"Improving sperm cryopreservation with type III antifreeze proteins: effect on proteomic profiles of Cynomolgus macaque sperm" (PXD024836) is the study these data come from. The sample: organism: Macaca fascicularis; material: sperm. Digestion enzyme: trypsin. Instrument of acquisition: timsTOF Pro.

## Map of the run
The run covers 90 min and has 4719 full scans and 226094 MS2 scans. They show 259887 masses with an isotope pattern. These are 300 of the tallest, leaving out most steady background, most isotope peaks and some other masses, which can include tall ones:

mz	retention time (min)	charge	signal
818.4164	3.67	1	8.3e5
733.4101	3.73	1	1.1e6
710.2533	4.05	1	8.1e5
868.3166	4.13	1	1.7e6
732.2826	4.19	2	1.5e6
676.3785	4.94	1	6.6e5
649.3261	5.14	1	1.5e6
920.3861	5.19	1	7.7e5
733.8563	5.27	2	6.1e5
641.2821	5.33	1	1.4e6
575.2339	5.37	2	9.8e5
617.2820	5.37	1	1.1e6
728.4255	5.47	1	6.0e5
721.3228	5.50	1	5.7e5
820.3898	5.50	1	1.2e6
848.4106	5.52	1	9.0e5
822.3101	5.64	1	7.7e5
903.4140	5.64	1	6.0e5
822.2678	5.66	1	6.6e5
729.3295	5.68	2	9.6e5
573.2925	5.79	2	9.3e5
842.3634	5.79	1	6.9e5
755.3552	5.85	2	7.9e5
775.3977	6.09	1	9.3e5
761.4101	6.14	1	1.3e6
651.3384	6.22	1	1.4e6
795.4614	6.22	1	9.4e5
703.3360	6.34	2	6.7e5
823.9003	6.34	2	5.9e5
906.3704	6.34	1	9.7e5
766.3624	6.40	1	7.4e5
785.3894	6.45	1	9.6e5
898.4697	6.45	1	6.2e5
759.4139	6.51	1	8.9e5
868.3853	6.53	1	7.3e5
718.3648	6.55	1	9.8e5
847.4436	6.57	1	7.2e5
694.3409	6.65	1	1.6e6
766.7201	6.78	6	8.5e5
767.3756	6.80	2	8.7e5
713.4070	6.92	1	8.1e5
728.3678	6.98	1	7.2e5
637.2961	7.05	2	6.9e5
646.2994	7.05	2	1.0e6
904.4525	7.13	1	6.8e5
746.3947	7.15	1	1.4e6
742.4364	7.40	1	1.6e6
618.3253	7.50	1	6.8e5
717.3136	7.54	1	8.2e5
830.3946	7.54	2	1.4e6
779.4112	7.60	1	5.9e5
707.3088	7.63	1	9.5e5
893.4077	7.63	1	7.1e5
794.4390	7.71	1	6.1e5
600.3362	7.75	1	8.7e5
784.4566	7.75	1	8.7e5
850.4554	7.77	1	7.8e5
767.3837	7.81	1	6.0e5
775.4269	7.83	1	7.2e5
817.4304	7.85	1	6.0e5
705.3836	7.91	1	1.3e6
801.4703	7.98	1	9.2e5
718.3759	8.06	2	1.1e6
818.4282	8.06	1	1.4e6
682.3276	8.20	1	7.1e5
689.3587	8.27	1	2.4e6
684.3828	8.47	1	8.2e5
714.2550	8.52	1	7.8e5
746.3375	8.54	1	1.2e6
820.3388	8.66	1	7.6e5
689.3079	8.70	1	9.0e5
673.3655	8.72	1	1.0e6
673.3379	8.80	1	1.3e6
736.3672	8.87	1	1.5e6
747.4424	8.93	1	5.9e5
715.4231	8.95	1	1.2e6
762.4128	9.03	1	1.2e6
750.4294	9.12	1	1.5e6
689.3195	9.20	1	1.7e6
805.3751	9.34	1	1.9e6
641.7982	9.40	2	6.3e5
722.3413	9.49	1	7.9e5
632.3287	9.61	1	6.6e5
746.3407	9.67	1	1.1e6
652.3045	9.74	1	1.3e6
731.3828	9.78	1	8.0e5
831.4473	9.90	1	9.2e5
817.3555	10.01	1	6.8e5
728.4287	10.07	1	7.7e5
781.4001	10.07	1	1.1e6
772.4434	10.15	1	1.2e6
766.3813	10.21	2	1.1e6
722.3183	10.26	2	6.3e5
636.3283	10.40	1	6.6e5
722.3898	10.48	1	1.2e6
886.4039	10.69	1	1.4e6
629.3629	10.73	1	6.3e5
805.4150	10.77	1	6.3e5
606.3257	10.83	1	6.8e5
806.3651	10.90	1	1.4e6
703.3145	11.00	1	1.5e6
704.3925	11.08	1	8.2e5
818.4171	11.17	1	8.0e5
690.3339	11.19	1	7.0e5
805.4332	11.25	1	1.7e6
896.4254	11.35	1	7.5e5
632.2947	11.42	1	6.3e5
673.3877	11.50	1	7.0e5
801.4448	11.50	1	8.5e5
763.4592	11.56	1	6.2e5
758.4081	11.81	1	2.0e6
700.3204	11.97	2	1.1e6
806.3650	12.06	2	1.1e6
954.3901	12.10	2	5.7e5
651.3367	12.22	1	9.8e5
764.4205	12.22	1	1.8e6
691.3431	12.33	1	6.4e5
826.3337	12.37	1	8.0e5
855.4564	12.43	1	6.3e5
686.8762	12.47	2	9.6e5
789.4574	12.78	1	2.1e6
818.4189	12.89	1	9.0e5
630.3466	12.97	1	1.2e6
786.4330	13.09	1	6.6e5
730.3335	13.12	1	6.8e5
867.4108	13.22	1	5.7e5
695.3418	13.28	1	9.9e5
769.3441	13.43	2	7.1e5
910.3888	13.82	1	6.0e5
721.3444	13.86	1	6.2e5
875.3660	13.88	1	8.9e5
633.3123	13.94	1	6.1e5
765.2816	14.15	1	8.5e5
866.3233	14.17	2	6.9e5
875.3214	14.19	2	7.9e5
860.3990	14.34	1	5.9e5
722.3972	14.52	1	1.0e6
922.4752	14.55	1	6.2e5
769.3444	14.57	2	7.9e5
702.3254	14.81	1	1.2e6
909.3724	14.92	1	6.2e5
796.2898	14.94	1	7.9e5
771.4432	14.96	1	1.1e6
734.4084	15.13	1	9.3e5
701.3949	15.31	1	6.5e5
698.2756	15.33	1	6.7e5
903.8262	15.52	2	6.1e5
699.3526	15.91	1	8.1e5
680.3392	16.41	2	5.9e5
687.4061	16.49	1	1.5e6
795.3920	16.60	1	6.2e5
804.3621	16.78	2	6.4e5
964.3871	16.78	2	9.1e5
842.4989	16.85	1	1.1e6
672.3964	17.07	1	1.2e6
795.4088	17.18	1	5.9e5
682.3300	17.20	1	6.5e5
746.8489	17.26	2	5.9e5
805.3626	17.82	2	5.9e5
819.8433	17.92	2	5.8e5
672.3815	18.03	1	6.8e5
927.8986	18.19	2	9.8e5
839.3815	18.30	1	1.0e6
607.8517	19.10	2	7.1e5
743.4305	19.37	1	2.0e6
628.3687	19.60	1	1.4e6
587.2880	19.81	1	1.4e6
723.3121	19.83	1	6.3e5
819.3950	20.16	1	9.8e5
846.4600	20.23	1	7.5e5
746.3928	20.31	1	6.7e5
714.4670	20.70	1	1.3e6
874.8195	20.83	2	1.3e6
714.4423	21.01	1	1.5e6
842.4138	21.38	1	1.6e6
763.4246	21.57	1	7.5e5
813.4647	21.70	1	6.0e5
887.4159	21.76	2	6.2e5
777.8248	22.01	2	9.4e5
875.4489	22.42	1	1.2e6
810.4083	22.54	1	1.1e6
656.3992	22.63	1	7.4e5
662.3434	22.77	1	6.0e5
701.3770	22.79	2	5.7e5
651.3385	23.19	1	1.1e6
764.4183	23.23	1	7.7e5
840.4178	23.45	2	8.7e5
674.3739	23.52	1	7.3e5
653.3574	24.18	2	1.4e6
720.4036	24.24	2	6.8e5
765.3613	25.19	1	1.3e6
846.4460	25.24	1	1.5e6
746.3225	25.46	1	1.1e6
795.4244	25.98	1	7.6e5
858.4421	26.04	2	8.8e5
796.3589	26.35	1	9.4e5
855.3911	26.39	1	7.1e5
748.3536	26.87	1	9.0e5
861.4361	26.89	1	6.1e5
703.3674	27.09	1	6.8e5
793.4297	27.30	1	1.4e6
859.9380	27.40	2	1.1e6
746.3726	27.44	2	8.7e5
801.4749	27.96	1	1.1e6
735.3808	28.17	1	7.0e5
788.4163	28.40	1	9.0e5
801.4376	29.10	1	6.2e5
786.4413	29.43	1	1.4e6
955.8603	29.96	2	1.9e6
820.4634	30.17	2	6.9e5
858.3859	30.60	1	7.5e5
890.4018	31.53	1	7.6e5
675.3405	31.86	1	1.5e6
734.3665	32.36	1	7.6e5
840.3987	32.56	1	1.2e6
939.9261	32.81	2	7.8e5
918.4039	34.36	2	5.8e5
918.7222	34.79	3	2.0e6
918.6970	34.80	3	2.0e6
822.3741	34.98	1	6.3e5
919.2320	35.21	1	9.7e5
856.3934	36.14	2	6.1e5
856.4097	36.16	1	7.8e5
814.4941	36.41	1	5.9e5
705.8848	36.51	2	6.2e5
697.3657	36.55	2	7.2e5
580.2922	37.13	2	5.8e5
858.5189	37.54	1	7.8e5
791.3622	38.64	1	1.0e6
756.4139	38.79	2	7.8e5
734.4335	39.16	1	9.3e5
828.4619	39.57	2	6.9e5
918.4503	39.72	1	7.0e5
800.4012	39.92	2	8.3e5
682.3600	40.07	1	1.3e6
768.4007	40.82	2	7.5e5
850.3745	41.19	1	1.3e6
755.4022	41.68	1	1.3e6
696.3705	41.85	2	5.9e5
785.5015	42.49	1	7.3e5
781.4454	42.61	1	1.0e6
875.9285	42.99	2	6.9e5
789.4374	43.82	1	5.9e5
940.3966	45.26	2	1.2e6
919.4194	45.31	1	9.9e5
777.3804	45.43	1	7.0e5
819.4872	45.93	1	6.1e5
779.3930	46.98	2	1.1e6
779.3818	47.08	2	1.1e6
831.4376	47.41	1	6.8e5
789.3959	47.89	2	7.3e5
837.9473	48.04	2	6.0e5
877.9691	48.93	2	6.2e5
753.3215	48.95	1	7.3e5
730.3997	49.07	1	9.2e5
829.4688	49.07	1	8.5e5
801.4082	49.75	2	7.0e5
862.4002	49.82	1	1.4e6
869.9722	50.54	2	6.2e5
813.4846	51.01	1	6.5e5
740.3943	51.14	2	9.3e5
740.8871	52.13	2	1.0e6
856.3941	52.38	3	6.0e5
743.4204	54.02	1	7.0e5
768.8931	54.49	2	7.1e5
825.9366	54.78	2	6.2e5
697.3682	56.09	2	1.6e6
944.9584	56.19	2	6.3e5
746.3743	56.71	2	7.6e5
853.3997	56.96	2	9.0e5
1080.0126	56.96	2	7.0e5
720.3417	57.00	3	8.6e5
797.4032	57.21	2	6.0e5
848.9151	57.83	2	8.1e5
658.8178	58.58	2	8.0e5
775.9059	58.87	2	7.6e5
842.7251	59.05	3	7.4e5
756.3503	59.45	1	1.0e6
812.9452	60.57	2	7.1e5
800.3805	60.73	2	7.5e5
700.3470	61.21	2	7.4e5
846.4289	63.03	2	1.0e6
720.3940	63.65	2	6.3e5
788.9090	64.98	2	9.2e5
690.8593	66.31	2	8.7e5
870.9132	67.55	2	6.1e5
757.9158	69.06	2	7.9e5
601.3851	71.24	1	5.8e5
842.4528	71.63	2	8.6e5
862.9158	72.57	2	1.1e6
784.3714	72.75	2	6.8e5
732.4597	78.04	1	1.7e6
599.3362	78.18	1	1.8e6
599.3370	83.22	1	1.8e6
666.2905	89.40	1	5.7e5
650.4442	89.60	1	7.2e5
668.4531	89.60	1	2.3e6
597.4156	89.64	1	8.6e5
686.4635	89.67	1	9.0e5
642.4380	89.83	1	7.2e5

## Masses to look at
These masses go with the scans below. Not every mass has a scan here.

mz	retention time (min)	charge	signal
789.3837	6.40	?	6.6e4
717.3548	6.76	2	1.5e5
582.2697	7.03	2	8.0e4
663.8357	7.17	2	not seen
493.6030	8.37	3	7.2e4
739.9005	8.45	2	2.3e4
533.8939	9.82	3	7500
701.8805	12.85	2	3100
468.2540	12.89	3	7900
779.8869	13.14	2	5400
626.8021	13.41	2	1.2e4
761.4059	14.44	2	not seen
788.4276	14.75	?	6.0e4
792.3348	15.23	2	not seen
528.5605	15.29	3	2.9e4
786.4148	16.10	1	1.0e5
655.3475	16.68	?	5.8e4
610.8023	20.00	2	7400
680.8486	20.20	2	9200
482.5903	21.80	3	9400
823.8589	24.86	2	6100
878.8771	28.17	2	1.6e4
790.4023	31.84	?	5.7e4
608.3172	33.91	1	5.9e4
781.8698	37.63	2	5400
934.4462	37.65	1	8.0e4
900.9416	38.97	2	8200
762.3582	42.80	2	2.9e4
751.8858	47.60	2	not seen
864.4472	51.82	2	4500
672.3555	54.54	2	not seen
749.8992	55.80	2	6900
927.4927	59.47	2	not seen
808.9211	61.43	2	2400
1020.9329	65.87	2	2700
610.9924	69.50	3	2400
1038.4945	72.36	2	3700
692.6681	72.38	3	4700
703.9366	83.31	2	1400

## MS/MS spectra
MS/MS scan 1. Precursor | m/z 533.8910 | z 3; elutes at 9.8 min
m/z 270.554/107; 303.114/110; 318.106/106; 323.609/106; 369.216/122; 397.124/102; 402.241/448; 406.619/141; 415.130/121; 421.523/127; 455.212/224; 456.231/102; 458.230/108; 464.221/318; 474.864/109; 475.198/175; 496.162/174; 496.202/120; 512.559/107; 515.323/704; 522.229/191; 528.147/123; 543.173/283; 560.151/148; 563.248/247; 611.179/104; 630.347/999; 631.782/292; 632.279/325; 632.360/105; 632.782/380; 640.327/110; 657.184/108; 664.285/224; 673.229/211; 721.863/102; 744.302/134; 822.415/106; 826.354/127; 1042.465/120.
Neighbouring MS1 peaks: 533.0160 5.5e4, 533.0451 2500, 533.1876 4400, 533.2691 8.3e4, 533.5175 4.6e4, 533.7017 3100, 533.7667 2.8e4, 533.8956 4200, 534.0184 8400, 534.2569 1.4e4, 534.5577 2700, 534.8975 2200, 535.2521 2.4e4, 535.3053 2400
Assignments: 630.35 = y5+, 515.32 = y4+, 402.24 = y3+, 464.22 = y7++, 543.17 = b8++, 455.21 = y7-H2O++, 673.23 = b5+, 560.15 = int. C[Carbamidomethyl]HM[Oxidation]D, 528.15 = int. DC[Carbamidomethyl]HD, 1042.47 = y8+, 512.56 = precursor-CH4SO+++
Rank 1: LC[Carbamidomethyl]HM[Oxidation]DC[Carbamidomethyl]HDLLNR (moderate, 75%)

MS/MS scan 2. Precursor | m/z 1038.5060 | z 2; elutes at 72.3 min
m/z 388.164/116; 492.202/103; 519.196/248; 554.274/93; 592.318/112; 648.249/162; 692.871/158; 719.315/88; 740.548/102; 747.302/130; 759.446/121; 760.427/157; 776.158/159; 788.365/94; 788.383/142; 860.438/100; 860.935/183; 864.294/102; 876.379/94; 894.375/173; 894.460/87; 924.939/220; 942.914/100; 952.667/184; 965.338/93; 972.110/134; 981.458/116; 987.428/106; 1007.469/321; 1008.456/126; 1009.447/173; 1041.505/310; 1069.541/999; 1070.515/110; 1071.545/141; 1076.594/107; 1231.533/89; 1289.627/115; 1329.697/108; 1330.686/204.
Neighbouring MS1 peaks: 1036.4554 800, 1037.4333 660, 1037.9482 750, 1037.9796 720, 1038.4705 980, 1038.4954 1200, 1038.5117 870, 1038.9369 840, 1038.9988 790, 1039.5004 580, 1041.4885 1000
Assignments: 1069.54 = y9+, 1007.47 = b8+, 894.38 = b7+, 648.25 = b5+, 788.38 = y6+, 747.30 = b6+, 388.16 = int. C[Carbamidomethyl]QV, 1329.70 = y11+, 876.38 = b7-H2O+, 554.27 = y4+, 719.32 = a6+
Rank 1: DIMC[Carbamidomethyl]QVFLPALSFNQHR (high, 90%)

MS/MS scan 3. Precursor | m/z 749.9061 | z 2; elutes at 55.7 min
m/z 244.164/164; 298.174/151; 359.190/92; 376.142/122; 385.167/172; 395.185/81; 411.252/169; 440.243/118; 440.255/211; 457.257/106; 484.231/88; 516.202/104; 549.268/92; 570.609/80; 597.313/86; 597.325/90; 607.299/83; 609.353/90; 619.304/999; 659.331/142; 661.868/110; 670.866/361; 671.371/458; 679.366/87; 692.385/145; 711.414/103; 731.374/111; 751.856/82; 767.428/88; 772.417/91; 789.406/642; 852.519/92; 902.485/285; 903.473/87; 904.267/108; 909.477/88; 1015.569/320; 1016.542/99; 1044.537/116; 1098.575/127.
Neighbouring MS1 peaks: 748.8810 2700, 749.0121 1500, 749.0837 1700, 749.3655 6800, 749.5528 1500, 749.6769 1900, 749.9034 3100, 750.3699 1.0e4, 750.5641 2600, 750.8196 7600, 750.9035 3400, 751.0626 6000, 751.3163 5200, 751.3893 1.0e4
Assignments: 619.30 = y5+, 789.41 = y7+, 671.37 = y12++ 13C, 670.87 = y12++, 1015.57 = y9+, 902.49 = y8+, 385.17 = b4+, 244.16 = y2+, 692.39 = b7-H2O+, 661.87 = y12-H2O++, 359.19 = y3+, 609.35 = int. PEVLLG, 597.33 = b6+, 484.23 = b5+, 767.43 = b8+
Rank 1: ASPEVLLGIPYDPK (very high, 99%)

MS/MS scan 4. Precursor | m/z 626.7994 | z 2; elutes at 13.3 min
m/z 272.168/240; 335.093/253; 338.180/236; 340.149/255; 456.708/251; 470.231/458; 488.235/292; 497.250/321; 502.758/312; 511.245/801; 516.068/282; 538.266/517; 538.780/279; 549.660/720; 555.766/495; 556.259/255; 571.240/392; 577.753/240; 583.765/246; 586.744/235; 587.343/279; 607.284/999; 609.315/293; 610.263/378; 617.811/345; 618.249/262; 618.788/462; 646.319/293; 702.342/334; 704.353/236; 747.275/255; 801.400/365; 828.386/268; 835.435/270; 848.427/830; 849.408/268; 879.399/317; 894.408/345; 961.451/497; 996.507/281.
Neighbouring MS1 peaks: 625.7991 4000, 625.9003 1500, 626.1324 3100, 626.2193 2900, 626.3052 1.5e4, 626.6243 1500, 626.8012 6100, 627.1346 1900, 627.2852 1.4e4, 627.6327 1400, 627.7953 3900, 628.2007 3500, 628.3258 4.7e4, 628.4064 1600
Assignments: 607.28 = y5+, 848.43 = y7+, 511.25 = b9++, 555.77 = y9++, 470.23 = y4+, 617.81 = precursor-H2O++, 646.32 = b6+, 338.18 = int. THV
Rank 1: AADFQLHTHVN (very high, 98%)

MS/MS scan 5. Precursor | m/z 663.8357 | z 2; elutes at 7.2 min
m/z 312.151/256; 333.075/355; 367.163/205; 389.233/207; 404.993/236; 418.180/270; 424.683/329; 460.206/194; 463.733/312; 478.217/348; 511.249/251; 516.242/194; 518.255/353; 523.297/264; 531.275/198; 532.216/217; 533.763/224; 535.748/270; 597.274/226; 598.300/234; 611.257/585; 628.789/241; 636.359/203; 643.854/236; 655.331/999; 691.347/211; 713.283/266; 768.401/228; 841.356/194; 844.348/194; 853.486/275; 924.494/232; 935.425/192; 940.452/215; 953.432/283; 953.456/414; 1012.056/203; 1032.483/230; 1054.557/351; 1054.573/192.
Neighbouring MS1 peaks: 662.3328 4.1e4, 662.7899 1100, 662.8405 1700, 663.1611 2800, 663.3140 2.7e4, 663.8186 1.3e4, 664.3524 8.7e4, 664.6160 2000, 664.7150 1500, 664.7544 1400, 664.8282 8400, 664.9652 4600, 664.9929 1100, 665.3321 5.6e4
Assignments: 655.33 = precursor-NH3++, 611.26 = b5+, 953.46 = b8+, 853.49 = y7+, 533.76 = b9++, 935.43 = b8-H2O+
Rank 1: C[Carbamidomethyl]LEAHQTLLNK (very low, 35%)

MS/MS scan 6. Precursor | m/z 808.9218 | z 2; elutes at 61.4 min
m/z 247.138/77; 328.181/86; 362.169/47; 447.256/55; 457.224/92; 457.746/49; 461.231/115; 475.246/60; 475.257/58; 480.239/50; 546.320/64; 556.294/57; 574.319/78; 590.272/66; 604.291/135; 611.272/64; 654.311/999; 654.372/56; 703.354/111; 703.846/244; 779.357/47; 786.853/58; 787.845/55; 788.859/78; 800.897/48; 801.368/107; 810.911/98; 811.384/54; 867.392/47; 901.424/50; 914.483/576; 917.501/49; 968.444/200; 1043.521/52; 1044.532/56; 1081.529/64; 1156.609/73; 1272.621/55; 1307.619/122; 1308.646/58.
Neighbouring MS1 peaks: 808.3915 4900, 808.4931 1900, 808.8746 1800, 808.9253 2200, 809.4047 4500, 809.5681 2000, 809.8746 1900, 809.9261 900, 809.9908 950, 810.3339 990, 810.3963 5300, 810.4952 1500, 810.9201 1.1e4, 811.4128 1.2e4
Assignments: 914.48 = y8+, 461.23 = b4+, 703.35 = b6+, 457.22 = int. VDLE, 328.18 = int. VDL, 574.32 = b5+, 247.14 = b2+, 1156.61 = y10+, 546.32 = a5+, 475.25 = int. FVDL, 1044.53 = y9+ 13C, 1043.52 = y9+, 457.75 = y8++, 362.17 = int. FVD
Rank 1: VFVDLEPTVVDEVR (low, 60%)

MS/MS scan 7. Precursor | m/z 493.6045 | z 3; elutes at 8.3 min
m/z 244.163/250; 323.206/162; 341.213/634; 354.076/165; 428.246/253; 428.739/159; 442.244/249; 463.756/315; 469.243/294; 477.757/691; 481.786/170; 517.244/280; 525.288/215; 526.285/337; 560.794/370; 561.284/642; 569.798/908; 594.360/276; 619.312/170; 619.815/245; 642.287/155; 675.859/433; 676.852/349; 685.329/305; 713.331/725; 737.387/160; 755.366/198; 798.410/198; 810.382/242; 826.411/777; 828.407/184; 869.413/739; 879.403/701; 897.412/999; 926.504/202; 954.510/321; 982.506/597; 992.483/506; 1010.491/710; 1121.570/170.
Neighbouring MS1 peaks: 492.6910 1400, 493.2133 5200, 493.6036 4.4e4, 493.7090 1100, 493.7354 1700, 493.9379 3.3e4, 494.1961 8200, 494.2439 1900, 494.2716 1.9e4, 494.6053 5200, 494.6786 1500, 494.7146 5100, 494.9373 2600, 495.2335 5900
Assignments: 569.80 = b10++, 477.76 = b8++, 561.28 = b10-NH3++, 341.21 = y3+, 675.86 = y12++, 560.79 = b10-H2O++, 526.29 = b9++, 954.51 = b8+, 469.24 = b8-NH3++, 517.24 = b4+, 428.25 = y4+, 244.16 = y2+, 442.24 = b7++, 619.82 = y11++ 13C, 525.29 = y5+, 481.79 = y9++, 619.31 = y11++, 1121.57 = b10-NH3+, 323.21 = y3-H2O+
Rank 1: KLC[Carbamidomethyl]DRPLAPSPPK (very high, 99%)

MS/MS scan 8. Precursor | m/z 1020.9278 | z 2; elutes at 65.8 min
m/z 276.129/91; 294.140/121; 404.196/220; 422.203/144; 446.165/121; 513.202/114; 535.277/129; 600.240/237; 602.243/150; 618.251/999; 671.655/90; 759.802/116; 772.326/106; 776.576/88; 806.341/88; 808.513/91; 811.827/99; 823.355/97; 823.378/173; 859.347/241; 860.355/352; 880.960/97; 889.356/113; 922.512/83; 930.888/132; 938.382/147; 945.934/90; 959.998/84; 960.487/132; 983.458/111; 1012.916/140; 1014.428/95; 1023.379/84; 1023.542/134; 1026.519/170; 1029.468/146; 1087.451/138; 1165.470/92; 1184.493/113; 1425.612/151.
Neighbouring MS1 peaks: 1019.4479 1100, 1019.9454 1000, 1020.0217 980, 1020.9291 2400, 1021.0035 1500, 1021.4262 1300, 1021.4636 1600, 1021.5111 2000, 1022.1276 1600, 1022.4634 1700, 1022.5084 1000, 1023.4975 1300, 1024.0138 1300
Assignments: 618.25 = b6+, 859.35 = b9+, 600.24 = b6-H2O+, 823.38 = y6+, 938.38 = b10-H2O+, 422.20 = y3+, 1087.45 = b11+, 535.28 = y4+, 446.17 = int. C[Carbamidomethyl]LGD, 294.14 = y2+, 772.33 = b8+, 1165.47 = y9-NH3+, 806.34 = y6-NH3+
Rank 1: TAC[Carbamidomethyl]LGDPGSPMMC[Carbamidomethyl]QLQQF (high, 90%)

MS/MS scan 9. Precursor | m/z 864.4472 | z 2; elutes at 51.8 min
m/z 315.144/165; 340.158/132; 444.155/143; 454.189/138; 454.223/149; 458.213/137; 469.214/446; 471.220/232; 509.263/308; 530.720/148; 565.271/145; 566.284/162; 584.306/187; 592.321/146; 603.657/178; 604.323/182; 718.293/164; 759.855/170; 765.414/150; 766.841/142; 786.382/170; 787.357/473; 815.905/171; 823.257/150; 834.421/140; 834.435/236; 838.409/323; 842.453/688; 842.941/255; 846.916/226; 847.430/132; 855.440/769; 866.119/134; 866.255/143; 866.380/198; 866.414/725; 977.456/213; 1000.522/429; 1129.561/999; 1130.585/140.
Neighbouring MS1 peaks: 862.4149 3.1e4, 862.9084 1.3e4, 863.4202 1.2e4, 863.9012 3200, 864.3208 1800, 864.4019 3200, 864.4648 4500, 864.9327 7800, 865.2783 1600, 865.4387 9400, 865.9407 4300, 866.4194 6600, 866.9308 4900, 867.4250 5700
Assignments: 1129.56 = y10+, 855.44 = precursor-H2O++, 842.45 = y7+, 469.21 = b3-NH3+, 1000.52 = y9+, 315.14 = b2+
Rank 1: QWK[Carbamyl]IEGTPLEDIQK (very low, 30%)

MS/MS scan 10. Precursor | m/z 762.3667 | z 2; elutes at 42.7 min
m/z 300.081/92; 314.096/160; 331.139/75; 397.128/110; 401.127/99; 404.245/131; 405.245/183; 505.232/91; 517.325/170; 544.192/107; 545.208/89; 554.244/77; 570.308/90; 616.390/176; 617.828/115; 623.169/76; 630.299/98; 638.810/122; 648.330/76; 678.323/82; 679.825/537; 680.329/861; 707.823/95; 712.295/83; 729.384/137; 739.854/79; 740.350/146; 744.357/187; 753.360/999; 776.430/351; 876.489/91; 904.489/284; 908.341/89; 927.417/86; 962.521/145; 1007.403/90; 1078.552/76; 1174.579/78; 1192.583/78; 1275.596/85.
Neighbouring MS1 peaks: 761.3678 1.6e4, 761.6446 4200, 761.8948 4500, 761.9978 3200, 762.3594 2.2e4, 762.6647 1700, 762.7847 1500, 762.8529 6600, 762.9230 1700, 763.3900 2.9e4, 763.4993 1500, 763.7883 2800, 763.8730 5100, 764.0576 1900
Assignments: 753.36 = precursor-H2O++, 680.33 = y13-NH3++, 679.83 = y13-H2O++, 776.43 = y7+, 616.39 = y6+, 517.33 = y5+, 314.10 = int. T[Dehydrated]DD, 962.52 = y9+, 404.25 = y4+, 544.19 = b5-H2O+, 401.13 = int. T[Dehydrated]DDS, 1007.40 = b9+, 908.34 = b8+, 1275.60 = y12+, 1174.58 = y11-H2O+, 1192.58 = y11+
Rank 1: FTT[Dehydrated]DDSVC[Carbamidomethyl]VLGISK (very low, 20%); alternatively FT[Dehydrated]TDDSVC[Carbamidomethyl]VLGISK (very low, 5%); alternatively FTTD[Dehydrated]DSVC[Carbamidomethyl]VLGISK (very low, 5%)
The fragments leave the site open.

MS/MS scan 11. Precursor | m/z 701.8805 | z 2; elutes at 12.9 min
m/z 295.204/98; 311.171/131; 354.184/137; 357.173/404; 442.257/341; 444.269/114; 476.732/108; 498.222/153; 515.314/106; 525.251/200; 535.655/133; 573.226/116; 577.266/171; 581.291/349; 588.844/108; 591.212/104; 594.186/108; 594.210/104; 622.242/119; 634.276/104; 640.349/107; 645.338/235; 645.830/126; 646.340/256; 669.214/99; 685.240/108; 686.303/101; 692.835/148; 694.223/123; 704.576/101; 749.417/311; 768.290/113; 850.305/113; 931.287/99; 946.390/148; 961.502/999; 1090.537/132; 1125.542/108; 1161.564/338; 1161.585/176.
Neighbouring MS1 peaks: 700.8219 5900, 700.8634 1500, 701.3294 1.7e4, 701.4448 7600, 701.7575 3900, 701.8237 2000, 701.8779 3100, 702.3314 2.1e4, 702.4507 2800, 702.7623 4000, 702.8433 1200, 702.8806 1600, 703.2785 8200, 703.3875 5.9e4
Assignments: 961.50 = y8+, 581.29 = y10++, 442.26 = b4+, 749.42 = y6+, 645.34 = y11++, 1161.59 = y10+, 1090.54 = y9+, 295.20 = b3-H2O+
Rank 1: IKAEPDKIEGFR (high, 90%)

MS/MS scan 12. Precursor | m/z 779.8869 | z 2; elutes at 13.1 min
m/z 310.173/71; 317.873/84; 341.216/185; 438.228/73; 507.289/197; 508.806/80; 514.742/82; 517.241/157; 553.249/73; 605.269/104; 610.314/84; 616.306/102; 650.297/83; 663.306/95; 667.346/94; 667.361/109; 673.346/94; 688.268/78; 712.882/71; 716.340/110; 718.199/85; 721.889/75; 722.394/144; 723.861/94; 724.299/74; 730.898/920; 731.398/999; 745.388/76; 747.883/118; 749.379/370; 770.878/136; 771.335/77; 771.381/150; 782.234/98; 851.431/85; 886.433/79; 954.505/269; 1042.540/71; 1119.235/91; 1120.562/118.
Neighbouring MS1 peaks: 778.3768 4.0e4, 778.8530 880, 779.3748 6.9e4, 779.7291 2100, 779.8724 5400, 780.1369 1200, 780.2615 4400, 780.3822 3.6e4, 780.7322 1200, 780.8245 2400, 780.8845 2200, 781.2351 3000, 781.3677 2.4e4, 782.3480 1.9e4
Compared with scan 7, this peptide measures about 79.97 Da heavier. Shared peaks include that scan's b4+, b8+ and y3+. Moved by the same mass: that scan's y5+ to 605.27.
Assignments: 731.40 = precursor-H3PO4++ 13C, 730.90 = precursor-H3PO4++, 954.51 = b8+, 507.29 = y5-H3PO4+, 341.22 = y3+, 517.24 = b4+, 771.38 = precursor-NH3++, 770.88 = precursor-H2O++, 605.27 = y5+, 673.35 = b5+, 610.31 = y11-H3PO4++, 650.30 = y11-H2O++, 886.43 = y8+, 1042.54 = y9+
Rank 1: KLC[Carbamidomethyl]DRPLAPS[Phospho]PPK (moderate, 75%)

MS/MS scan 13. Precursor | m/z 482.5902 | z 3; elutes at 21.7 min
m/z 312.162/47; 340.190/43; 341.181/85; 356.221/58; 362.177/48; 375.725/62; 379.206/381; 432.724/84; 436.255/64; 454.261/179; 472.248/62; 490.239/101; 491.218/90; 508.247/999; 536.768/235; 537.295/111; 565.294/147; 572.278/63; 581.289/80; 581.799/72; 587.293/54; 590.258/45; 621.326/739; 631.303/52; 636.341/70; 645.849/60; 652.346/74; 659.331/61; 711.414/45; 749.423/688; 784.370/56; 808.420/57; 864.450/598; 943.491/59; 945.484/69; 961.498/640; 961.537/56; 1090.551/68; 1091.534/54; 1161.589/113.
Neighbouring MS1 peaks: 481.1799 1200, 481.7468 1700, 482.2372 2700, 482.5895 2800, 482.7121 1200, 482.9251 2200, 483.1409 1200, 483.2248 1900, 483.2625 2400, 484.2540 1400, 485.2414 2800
Assignments: 508.25 = y4+, 621.33 = y5+, 749.42 = y6+, 961.50 = y8+, 864.45 = y7+, 379.21 = y3+, 536.77 = y9-H2O++, 454.26 = int. PDKI, 565.29 = b5-NH3+, 1161.59 = y10+, 490.24 = y4-H2O+, 491.22 = y4-NH3+, 341.18 = int. PDK, 432.72 = y7++, 581.29 = y10++, 636.34 = b11++, 1090.55 = y9+, 572.28 = y10-H2O++, 472.25 = y8-H2O++, 943.49 = y8-H2O+, 356.22 = b3+, 808.42 = b7-NH3+, 362.18 = y3-NH3+
Rank 1: IK[Carbamyl]AEPDKIEGFR (low, 45%); alternatively [Carbamyl]-IKAEPDKIEGFR (low, 40%)
The fragments leave the site open.

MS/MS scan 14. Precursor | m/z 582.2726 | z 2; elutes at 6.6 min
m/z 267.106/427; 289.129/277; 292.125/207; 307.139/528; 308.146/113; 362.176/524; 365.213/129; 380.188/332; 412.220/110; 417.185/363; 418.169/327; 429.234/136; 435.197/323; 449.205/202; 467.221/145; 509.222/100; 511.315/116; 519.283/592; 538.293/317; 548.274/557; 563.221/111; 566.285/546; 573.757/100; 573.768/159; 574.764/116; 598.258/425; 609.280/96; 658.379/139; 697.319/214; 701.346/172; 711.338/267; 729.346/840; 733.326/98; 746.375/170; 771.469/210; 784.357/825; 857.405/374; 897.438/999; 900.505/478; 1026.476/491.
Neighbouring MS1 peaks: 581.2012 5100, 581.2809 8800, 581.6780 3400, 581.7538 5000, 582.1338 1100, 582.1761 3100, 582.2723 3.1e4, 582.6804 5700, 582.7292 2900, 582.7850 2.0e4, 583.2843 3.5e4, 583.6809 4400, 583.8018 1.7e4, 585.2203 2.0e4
Assignments: 897.44 = y7+, 729.35 = b6+, 784.36 = y6+, 548.27 = b5-H2O+, 566.29 = b5+, 307.14 = y2+, 362.18 = b3-H2O+, 1026.48 = y8+, 267.11 = b2+, 598.26 = y4+, 857.41 = b7+, 417.19 = y3-H2O+, 380.19 = b3+, 418.17 = y3-NH3+, 435.20 = y3+, 538.29 = a5+, 289.13 = y2-H2O+, 711.34 = b6-H2O+, 697.32 = y5+, 292.13 = int. YQ, 449.21 = b4-H2O+, 467.22 = b4+, 573.76 = precursor-NH3++, 509.22 = b8++
Rank 1: HEISVYQC[Carbamidomethyl]K (very high, 99%)

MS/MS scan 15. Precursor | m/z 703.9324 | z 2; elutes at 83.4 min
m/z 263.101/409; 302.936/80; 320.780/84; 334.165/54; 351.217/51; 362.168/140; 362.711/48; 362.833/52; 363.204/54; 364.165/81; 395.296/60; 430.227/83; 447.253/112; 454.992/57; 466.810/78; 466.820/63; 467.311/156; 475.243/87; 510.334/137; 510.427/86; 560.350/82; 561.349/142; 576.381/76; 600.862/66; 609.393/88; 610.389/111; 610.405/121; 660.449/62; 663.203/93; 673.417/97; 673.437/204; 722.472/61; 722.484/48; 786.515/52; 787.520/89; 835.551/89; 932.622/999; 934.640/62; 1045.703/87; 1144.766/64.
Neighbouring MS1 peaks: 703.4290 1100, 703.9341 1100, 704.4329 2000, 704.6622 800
Assignments: 932.62 = y8+, 263.10 = b2+, 673.44 = int. PILVHL, 362.17 = b3+, 510.33 = y4+, 1045.70 = y9+, 560.35 = int. PILVH, 466.81 = y8++, 1144.77 = y10+, 722.48 = y6+
Rank 1: FDVIPILVHLLK (high, 90%)

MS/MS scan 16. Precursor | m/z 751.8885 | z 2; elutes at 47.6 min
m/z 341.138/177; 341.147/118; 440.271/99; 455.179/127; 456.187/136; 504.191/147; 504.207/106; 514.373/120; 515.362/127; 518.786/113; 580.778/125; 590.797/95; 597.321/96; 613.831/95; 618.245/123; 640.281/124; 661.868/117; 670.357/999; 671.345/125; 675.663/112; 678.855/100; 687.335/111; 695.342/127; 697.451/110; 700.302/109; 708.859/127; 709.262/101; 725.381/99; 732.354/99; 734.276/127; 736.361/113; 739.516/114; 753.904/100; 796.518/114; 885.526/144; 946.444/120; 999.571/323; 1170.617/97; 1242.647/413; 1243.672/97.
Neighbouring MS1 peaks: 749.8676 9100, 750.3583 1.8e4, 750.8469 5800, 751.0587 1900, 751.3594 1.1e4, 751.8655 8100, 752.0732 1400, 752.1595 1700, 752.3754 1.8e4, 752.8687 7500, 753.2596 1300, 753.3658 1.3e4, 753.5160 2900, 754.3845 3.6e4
Assignments: 670.36 = y11++, 1242.65 = y10+, 999.57 = y8+, 885.53 = y7+, 618.25 = b5+, 514.37 = y4+, 504.21 = b4+
Rank 1: YPNENEEILLLR (high, 90%)

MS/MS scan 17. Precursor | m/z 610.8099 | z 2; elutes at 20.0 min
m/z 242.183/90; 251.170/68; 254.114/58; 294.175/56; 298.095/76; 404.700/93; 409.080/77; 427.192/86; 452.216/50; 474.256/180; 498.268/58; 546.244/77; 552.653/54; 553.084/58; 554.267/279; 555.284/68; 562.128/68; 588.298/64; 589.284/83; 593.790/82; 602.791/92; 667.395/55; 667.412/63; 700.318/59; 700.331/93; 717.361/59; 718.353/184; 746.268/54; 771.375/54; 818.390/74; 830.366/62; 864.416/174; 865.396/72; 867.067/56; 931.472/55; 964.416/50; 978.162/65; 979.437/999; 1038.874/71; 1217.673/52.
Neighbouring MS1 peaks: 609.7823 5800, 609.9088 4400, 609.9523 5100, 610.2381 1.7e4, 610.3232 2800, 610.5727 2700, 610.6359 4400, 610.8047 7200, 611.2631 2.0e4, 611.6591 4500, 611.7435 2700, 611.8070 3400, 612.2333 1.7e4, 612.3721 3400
Assignments: 979.44 = y8+, 554.27 = y9++, 474.26 = y4+, 864.42 = y7+, 242.18 = b2+, 589.28 = y5+, 818.39 = b7+, 700.32 = y6-NH3+, 931.47 = b8+
Rank 1: LKDFQDALDR (very high, 99%)

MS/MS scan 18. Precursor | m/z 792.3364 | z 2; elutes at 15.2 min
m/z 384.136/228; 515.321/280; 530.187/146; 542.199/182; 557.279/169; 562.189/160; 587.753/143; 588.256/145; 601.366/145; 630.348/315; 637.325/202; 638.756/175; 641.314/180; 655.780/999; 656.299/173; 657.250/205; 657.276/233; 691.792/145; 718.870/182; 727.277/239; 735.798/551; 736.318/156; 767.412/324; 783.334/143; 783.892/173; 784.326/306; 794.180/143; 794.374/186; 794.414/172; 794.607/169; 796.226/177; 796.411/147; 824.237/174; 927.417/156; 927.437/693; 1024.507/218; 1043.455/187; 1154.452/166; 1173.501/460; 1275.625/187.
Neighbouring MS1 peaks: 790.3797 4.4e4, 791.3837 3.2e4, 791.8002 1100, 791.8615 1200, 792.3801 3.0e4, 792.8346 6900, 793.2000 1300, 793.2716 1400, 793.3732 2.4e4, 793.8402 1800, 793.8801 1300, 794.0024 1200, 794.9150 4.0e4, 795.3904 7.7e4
Assignments: 655.78 = y10++, 927.44 = y7+, 735.80 = y11++, 1173.50 = y9+, 767.41 = y6+, 630.35 = y5+, 515.32 = y4+, 727.28 = y11-NH3++, 657.25 = b5+, 783.33 = precursor-H2O++
Rank 1: LC[Carbamidomethyl]HMDC[Carbamidomethyl]HDLLNR (very high, 99%)

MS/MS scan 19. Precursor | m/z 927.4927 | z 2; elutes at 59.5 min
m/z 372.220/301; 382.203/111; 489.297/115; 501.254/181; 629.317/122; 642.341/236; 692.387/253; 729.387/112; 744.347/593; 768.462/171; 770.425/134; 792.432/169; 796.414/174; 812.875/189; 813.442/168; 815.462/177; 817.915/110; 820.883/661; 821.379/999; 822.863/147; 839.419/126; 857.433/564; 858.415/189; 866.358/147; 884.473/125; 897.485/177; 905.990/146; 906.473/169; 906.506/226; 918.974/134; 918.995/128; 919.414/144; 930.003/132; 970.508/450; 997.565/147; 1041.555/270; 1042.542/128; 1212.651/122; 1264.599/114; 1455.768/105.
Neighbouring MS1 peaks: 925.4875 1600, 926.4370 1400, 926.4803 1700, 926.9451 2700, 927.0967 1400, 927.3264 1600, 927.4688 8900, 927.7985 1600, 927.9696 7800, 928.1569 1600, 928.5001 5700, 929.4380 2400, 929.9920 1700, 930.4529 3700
Assignments: 744.35 = y7+, 857.43 = y8+, 970.51 = y9+, 372.22 = y4+, 1041.56 = y10+, 642.34 = b6+, 501.25 = y5+, 796.41 = b7-NH3+, 813.44 = b7+, 997.57 = b9+, 919.00 = precursor-NH3++, 839.42 = y8-H2O+, 884.47 = b8+, 1212.65 = y11+, 629.32 = y6+, 382.20 = b4-H2O+
Rank 1: NITALEK[Carbamyl]AILDQEGPAK (low, 40%)

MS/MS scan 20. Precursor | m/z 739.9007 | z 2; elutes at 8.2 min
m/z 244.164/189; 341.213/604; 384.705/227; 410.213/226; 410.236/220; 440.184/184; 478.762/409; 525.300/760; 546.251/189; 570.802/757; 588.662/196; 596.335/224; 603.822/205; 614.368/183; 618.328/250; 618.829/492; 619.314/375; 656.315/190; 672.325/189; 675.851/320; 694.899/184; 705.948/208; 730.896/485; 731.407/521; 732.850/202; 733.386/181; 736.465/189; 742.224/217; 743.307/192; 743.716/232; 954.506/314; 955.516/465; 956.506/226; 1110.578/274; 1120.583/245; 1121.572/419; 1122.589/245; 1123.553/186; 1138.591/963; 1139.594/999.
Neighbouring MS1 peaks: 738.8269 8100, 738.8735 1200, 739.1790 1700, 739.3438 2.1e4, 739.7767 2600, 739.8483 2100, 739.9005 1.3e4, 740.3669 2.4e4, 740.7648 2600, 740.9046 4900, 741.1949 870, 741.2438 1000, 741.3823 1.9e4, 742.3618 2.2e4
The same neutral mass as scan 7, in a different charge state and at about the same time. The peaks in common include scan 7's b8+, y2+, y3+, y5+, y11++ and y12++.
Assignments: 1139.59 = b10+ 13C, 1138.59 = b10+, 525.30 = y5+, 341.21 = y3+, 731.41 = precursor-NH3++, 730.90 = precursor-H2O++, 1121.57 = b10-NH3+, 619.31 = y11++, 675.85 = y12++, 954.51 = b8+, 618.33 = b11++, 1120.58 = b10-H2O+, 596.34 = y6+, 410.24 = y4-H2O+, 656.32 = b5-NH3+, 244.16 = y2+
Rank 1: KLC[Carbamidomethyl]DRPLAPSPPK (very high, 99%)

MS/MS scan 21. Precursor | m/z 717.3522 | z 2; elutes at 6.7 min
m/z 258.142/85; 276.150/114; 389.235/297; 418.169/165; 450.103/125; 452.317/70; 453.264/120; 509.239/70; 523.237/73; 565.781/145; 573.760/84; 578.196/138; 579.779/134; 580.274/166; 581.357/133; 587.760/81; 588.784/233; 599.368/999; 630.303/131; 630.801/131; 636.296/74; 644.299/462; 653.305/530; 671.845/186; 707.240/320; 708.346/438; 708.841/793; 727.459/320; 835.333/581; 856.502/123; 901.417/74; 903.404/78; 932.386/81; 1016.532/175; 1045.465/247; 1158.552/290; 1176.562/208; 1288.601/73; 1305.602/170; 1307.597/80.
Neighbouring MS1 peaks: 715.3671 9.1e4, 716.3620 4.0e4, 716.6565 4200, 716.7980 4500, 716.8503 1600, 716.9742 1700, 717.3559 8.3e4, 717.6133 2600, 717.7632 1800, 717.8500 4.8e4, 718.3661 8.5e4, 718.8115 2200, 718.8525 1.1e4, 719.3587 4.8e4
Assignments: 599.37 = y5+, 708.84 = precursor-NH3++, 835.33 = b6+, 653.31 = y10++, 644.30 = b10++, 708.35 = precursor-H2O++, 727.46 = y6+, 707.24 = b5+, 389.24 = y3+, 1158.55 = b9+, 1045.47 = b8+, 588.78 = y9++, 1176.56 = y9+, 1016.53 = y8+, 1305.60 = y10+, 580.27 = y9-NH3++, 418.17 = b3+, 578.20 = b4+, 579.78 = b9++, 581.36 = y5-H2O+, 450.10 = int. EC[Carbamidomethyl]C[Carbamidomethyl], 856.50 = y7+, 453.26 = int. PLLE, 276.15 = y2+, 258.14 = b2+, 932.39 = b7+, 523.24 = b8++, 452.32 = int. KPLL
Rank 1: KEC[Carbamidomethyl]C[Carbamidomethyl]EKPLLEK (very high, 99%)

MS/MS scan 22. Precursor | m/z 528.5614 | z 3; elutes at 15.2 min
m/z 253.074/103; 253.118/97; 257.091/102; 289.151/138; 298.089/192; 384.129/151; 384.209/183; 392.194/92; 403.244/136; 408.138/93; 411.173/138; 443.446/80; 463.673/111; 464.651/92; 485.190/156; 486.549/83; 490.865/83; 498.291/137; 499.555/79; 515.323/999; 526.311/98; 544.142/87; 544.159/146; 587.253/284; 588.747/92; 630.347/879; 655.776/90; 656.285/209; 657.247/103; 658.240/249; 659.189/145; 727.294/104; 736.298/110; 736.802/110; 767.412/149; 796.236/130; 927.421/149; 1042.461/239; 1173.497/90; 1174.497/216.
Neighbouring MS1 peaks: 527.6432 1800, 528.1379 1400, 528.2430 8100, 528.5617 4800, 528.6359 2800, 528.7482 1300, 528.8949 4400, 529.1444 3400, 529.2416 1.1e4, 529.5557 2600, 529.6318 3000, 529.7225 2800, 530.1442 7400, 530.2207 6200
Same neutral mass as scan 18, in a different charge state and at about the same time. The peaks in common include that scan's b5+, y4+, y5+, y6+, y7+, y9+ and y10++.
Assignments: 515.32 = y4+, 630.35 = y5+, 587.25 = y9++, 1042.46 = y8+, 384.21 = y6++, 384.13 = int. HMD, 767.41 = y6+, 927.42 = y7+, 544.16 = int. C[Carbamidomethyl]HMD, 411.17 = b3+, 498.29 = y4-NH3+, 727.29 = y11-NH3++, 657.25 = b5+, 655.78 = y10++, 1173.50 = y9+, 490.87 = y11+++
Rank 1: LC[Carbamidomethyl]HMDC[Carbamidomethyl]HDLLNR (very high, 99%)

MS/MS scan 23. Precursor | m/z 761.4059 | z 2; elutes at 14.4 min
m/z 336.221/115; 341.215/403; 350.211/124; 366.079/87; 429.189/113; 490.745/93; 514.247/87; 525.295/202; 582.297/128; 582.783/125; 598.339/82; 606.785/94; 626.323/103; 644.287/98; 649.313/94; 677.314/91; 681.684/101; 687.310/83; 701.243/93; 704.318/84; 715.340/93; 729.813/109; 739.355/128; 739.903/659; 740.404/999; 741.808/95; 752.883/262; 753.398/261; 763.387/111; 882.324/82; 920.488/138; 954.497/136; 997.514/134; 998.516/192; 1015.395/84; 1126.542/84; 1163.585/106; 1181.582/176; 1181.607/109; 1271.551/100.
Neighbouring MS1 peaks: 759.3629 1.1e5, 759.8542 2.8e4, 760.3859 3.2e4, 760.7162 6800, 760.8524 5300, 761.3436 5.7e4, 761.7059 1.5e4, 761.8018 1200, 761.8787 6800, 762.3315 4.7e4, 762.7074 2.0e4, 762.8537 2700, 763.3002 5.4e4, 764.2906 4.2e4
Assignments: no assignments
Rank 1: none found

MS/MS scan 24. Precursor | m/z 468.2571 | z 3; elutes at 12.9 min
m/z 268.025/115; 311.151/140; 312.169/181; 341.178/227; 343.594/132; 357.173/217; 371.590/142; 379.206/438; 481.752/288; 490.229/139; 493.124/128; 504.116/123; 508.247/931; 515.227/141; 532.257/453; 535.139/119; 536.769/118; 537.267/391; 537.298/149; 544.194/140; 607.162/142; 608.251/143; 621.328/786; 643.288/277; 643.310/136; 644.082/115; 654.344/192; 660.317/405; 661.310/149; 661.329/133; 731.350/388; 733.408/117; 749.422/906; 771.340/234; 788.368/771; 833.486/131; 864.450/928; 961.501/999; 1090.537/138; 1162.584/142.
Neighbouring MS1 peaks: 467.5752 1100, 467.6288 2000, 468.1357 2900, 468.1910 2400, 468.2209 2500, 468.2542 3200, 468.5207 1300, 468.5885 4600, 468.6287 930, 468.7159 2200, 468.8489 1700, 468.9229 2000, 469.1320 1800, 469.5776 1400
The same neutral mass as scan 11, in a different charge state and at about the same time. The peaks in common include that scan's y6+, y8+ and y9+.
Assignments: 961.50 = y8+, 508.25 = y4+, 864.45 = y7+, 749.42 = y6+, 621.33 = y5+, 379.21 = y3+, 537.27 = y9-NH3++, 341.18 = int. PDK, 654.34 = b6+, 1090.54 = y9+, 536.77 = y9-H2O++
Rank 1: IKAEPDKIEGFR (very high, 99%)

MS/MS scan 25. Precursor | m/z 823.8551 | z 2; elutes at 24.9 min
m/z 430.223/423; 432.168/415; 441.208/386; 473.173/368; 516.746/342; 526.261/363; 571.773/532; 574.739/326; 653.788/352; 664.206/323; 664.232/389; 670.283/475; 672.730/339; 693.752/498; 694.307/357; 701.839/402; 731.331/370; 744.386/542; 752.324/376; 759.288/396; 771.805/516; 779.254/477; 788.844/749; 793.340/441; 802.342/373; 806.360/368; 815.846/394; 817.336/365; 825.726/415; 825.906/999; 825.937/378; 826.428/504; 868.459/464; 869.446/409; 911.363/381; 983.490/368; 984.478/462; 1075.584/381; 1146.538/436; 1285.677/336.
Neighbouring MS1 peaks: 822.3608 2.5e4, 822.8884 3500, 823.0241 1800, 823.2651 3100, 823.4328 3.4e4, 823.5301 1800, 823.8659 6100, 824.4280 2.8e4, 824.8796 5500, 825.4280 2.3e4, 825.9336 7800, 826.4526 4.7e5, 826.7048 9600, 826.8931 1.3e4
Assignments: 779.25 = b7+, 868.46 = y7+, 1146.54 = y9+, 664.23 = b6+, 983.49 = y8+, 653.79 = y10++
Rank 1: APGDC[Carbamidomethyl]YDINLESHR (moderate, 75%)

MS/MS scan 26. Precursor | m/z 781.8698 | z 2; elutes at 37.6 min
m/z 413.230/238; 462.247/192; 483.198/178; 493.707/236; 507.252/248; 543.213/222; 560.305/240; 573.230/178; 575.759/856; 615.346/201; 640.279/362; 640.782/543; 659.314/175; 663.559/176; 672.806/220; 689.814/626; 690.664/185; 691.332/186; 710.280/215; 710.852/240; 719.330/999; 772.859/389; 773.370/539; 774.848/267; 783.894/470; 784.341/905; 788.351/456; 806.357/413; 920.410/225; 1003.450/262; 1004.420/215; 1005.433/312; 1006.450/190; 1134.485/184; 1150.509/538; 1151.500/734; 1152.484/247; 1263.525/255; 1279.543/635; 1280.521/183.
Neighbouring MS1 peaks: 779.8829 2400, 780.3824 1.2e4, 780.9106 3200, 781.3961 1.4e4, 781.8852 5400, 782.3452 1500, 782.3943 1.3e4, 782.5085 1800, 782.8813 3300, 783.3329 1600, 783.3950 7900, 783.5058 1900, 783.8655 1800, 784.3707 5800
Assignments: 719.33 = y6+, 575.76 = y10++, 1279.54 = y11+, 689.81 = y12++, 640.78 = y11++ 13C, 773.37 = precursor-NH3++, 1150.51 = y10+, 788.35 = y7-H2O+, 806.36 = y7+, 772.86 = precursor-H2O++, 640.28 = y11++, 1003.45 = y9+, 507.25 = y4+, 560.31 = b5+, 413.23 = b4+, 493.71 = y9-NH3++, 920.41 = y8+, 573.23 = int. PDC[Carbamidomethyl]LS
Rank 1: ALVEFT[Dehydrated]NSPDC[Carbamidomethyl]LSK (high, 85%)

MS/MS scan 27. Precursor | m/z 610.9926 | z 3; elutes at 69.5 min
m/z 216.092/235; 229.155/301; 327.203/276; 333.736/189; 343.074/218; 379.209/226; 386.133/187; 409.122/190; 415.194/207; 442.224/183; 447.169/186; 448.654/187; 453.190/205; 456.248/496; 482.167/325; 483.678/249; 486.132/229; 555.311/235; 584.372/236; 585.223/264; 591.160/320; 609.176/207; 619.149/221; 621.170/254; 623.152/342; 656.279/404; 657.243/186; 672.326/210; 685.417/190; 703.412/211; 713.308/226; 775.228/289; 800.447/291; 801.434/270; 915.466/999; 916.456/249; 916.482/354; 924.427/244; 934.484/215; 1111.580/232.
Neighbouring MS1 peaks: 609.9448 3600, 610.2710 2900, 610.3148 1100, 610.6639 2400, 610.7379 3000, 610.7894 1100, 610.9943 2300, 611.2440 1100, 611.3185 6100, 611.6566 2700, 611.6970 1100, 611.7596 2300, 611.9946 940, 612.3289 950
Assignments: 915.47 = y8+, 456.25 = b4+, 800.45 = y7+, 327.20 = b3+, 584.37 = y5+, 555.31 = b5+, 1111.58 = y10-H2O+, 685.42 = y6+, 442.22 = int. VNEV
Rank 1: LVNEVFTIDDTLQT[Dehydrated]LK (very low, 35%)

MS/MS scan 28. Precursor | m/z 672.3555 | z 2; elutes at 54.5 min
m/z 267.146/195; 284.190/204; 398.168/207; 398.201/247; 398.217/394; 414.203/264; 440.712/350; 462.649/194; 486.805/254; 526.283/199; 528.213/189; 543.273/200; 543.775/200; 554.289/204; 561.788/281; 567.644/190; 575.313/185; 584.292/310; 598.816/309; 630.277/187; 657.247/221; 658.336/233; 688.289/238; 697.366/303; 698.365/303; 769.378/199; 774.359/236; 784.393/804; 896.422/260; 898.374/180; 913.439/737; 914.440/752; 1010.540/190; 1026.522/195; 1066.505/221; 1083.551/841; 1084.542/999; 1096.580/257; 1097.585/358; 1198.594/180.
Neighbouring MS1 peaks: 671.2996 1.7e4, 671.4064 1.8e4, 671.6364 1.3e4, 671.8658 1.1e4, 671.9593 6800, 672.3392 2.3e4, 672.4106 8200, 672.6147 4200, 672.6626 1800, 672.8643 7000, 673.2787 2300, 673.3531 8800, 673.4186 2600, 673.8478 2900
Assignments: 1083.55 = y9+, 784.39 = y6+, 914.44 = y7+ 13C, 913.44 = y7+, 398.22 = y3+, 584.29 = y4+, 598.82 = y10++, 697.37 = y5+, 896.42 = y7-NH3+, 1066.51 = y9-NH3+, 267.15 = y2-NH3+, 1026.52 = y8+
Rank 1: FLGIESLWNHK (very high, 99%)

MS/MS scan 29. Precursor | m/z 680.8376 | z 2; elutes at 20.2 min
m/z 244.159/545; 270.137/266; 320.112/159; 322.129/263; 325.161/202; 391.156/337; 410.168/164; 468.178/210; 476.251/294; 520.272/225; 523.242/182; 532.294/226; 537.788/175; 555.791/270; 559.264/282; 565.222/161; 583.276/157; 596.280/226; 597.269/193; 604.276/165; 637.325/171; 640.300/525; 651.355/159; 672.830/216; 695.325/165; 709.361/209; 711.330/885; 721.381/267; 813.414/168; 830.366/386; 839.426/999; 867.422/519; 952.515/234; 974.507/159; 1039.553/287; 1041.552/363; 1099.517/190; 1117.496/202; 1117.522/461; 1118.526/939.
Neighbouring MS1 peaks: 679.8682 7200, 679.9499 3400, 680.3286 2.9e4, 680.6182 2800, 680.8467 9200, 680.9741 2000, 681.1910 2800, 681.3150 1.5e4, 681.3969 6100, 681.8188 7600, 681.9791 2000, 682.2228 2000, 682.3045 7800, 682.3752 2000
Assignments: 839.43 = y8+, 711.33 = y7+, 244.16 = y2+, 640.30 = y6+, 1117.52 = b11+, 391.16 = b4-H2O+, 1039.55 = y10+, 559.26 = b11++, 555.79 = y11++, 721.38 = b7+, 952.52 = y9+, 520.27 = y10++, 1099.52 = b11-H2O+, 637.33 = y12++, 583.28 = y5+
Rank 1: SYASLKAGSHDPK (very high, 99%)

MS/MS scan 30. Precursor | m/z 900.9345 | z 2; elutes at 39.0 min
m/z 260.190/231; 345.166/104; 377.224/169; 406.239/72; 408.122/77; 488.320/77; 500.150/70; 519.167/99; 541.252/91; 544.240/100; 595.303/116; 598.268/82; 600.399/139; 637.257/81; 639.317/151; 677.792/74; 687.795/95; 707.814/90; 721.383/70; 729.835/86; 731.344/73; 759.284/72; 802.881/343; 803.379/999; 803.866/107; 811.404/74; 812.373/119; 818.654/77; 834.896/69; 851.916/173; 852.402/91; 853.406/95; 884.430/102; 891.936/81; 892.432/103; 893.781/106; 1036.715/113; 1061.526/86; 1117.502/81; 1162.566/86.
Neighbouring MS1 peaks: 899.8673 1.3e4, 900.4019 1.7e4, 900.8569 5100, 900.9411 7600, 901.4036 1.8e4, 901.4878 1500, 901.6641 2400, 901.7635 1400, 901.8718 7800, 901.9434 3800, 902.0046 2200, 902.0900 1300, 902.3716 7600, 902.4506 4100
Assignments: 802.88 = y15++, 260.19 = y2+, 639.32 = b6+, 600.40 = y6+, 892.43 = precursor-NH3++, 1061.53 = y10+, 1162.57 = y11+, 891.94 = precursor-H2O++, 811.40 = b8+
Rank 1: VPHAYATADC[Carbamidomethyl]DLGAVLK (moderate, 80%)

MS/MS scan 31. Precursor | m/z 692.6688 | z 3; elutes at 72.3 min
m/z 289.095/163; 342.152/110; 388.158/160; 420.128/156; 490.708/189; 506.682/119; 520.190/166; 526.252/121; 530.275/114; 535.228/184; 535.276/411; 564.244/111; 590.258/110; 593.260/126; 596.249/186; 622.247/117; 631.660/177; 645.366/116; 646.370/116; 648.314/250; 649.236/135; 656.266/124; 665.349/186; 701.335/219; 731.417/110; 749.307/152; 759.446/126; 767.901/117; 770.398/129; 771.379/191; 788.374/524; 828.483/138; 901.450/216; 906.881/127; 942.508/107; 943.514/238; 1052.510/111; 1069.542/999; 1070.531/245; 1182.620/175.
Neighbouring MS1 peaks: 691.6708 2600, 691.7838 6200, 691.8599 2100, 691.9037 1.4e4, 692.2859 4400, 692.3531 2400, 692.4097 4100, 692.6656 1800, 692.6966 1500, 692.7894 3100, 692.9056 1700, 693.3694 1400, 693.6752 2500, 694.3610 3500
Assignments: 1069.54 = y9+, 788.37 = y6+, 535.28 = y9++, 701.34 = y5+, 901.45 = y7+, 665.35 = y11++, 535.23 = int. C[Carbamidomethyl]QVF, 1182.62 = y10+, 520.19 = b4+, 289.10 = int. C[Carbamidomethyl]Q, 388.16 = int. C[Carbamidomethyl]QV, 770.40 = y13-NH3++, 1052.51 = y9-NH3+, 342.15 = b3-H2O+
Rank 1: DIMC[Carbamidomethyl]QVFLPALSFNQHR (high, 90%)

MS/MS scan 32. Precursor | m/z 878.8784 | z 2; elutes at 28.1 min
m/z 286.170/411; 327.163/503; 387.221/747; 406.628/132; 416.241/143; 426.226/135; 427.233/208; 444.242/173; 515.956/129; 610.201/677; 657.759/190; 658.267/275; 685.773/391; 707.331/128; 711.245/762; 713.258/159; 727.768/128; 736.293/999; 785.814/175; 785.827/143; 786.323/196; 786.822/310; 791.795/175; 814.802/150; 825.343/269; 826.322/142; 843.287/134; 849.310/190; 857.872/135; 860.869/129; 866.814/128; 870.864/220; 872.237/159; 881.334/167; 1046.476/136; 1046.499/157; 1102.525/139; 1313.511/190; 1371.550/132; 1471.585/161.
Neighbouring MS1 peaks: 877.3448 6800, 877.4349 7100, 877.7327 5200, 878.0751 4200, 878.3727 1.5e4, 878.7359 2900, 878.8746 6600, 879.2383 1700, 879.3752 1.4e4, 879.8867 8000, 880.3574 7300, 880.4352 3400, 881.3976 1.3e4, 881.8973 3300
Assignments: 736.29 = y12++, 711.25 = y5+, 387.22 = b4+, 610.20 = y4+, 286.17 = b3+, 685.77 = y11++, 786.82 = y13++ 13C2, 786.32 = y13++ 13C, 1313.51 = y10+, 444.24 = b5+, 1471.59 = y12+, 1046.50 = b10+, 785.83 = y13++, 426.23 = b5-H2O+, 727.77 = y12-NH3++
Rank 1: SVVTGPDNYITC[Carbamidomethyl]C[Carbamidomethyl]DR (high, 90%)

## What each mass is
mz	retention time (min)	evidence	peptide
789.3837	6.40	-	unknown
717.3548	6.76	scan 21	KEC[Carbamidomethyl]C[Carbamidomethyl]EKPLLEK
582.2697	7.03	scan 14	HEISVYQC[Carbamidomethyl]K
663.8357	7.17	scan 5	C[Carbamidomethyl]LEAHQTLLNK (only a guess)
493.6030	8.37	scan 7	KLC[Carbamidomethyl]DRPLAPSPPK
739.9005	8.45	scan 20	KLC[Carbamidomethyl]DRPLAPSPPK
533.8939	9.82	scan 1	LC[Carbamidomethyl]HM[Oxidation]DC[Carbamidomethyl]HDLLNR (uncertain)
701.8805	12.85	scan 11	IKAEPDKIEGFR
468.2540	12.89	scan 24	IKAEPDKIEGFR
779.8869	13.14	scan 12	KLC[Carbamidomethyl]DRPLAPS[Phospho]PPK (uncertain)
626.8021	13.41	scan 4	AADFQLHTHVN
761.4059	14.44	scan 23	unknown
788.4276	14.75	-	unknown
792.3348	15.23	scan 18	LC[Carbamidomethyl]HMDC[Carbamidomethyl]HDLLNR
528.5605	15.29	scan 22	LC[Carbamidomethyl]HMDC[Carbamidomethyl]HDLLNR
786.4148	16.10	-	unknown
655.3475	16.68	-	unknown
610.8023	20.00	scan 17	LKDFQDALDR
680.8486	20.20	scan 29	SYASLKAGSHDPK
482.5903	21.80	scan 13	IK[Carbamyl]AEPDKIEGFR (site uncertain)
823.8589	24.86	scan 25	APGDC[Carbamidomethyl]YDINLESHR (uncertain)
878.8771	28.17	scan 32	SVVTGPDNYITC[Carbamidomethyl]C[Carbamidomethyl]DR
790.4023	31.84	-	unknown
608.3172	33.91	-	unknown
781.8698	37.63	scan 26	ALVEFT[Dehydrated]NSPDC[Carbamidomethyl]LSK
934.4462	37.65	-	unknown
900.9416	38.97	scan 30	VPHAYATADC[Carbamidomethyl]DLGAVLK (uncertain)
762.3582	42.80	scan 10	FTT[Dehydrated]DDSVC[Carbamidomethyl]VLGISK (only a guess)
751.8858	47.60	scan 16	YPNENEEILLLR
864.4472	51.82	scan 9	QWK[Carbamyl]IEGTPLEDIQK (only a guess)
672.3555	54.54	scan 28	FLGIESLWNHK
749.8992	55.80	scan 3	ASPEVLLGIPYDPK
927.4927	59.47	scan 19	NITALEK[Carbamyl]AILDQEGPAK (only a guess)
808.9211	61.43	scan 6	VFVDLEPTVVDEVR (uncertain)
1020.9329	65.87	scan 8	TAC[Carbamidomethyl]LGDPGSPMMC[Carbamidomethyl]QLQQF
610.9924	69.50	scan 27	LVNEVFTIDDTLQT[Dehydrated]LK (only a guess)
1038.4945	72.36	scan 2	DIMC[Carbamidomethyl]QVFLPALSFNQHR
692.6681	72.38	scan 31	DIMC[Carbamidomethyl]QVFLPALSFNQHR
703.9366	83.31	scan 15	FDVIPILVHLLK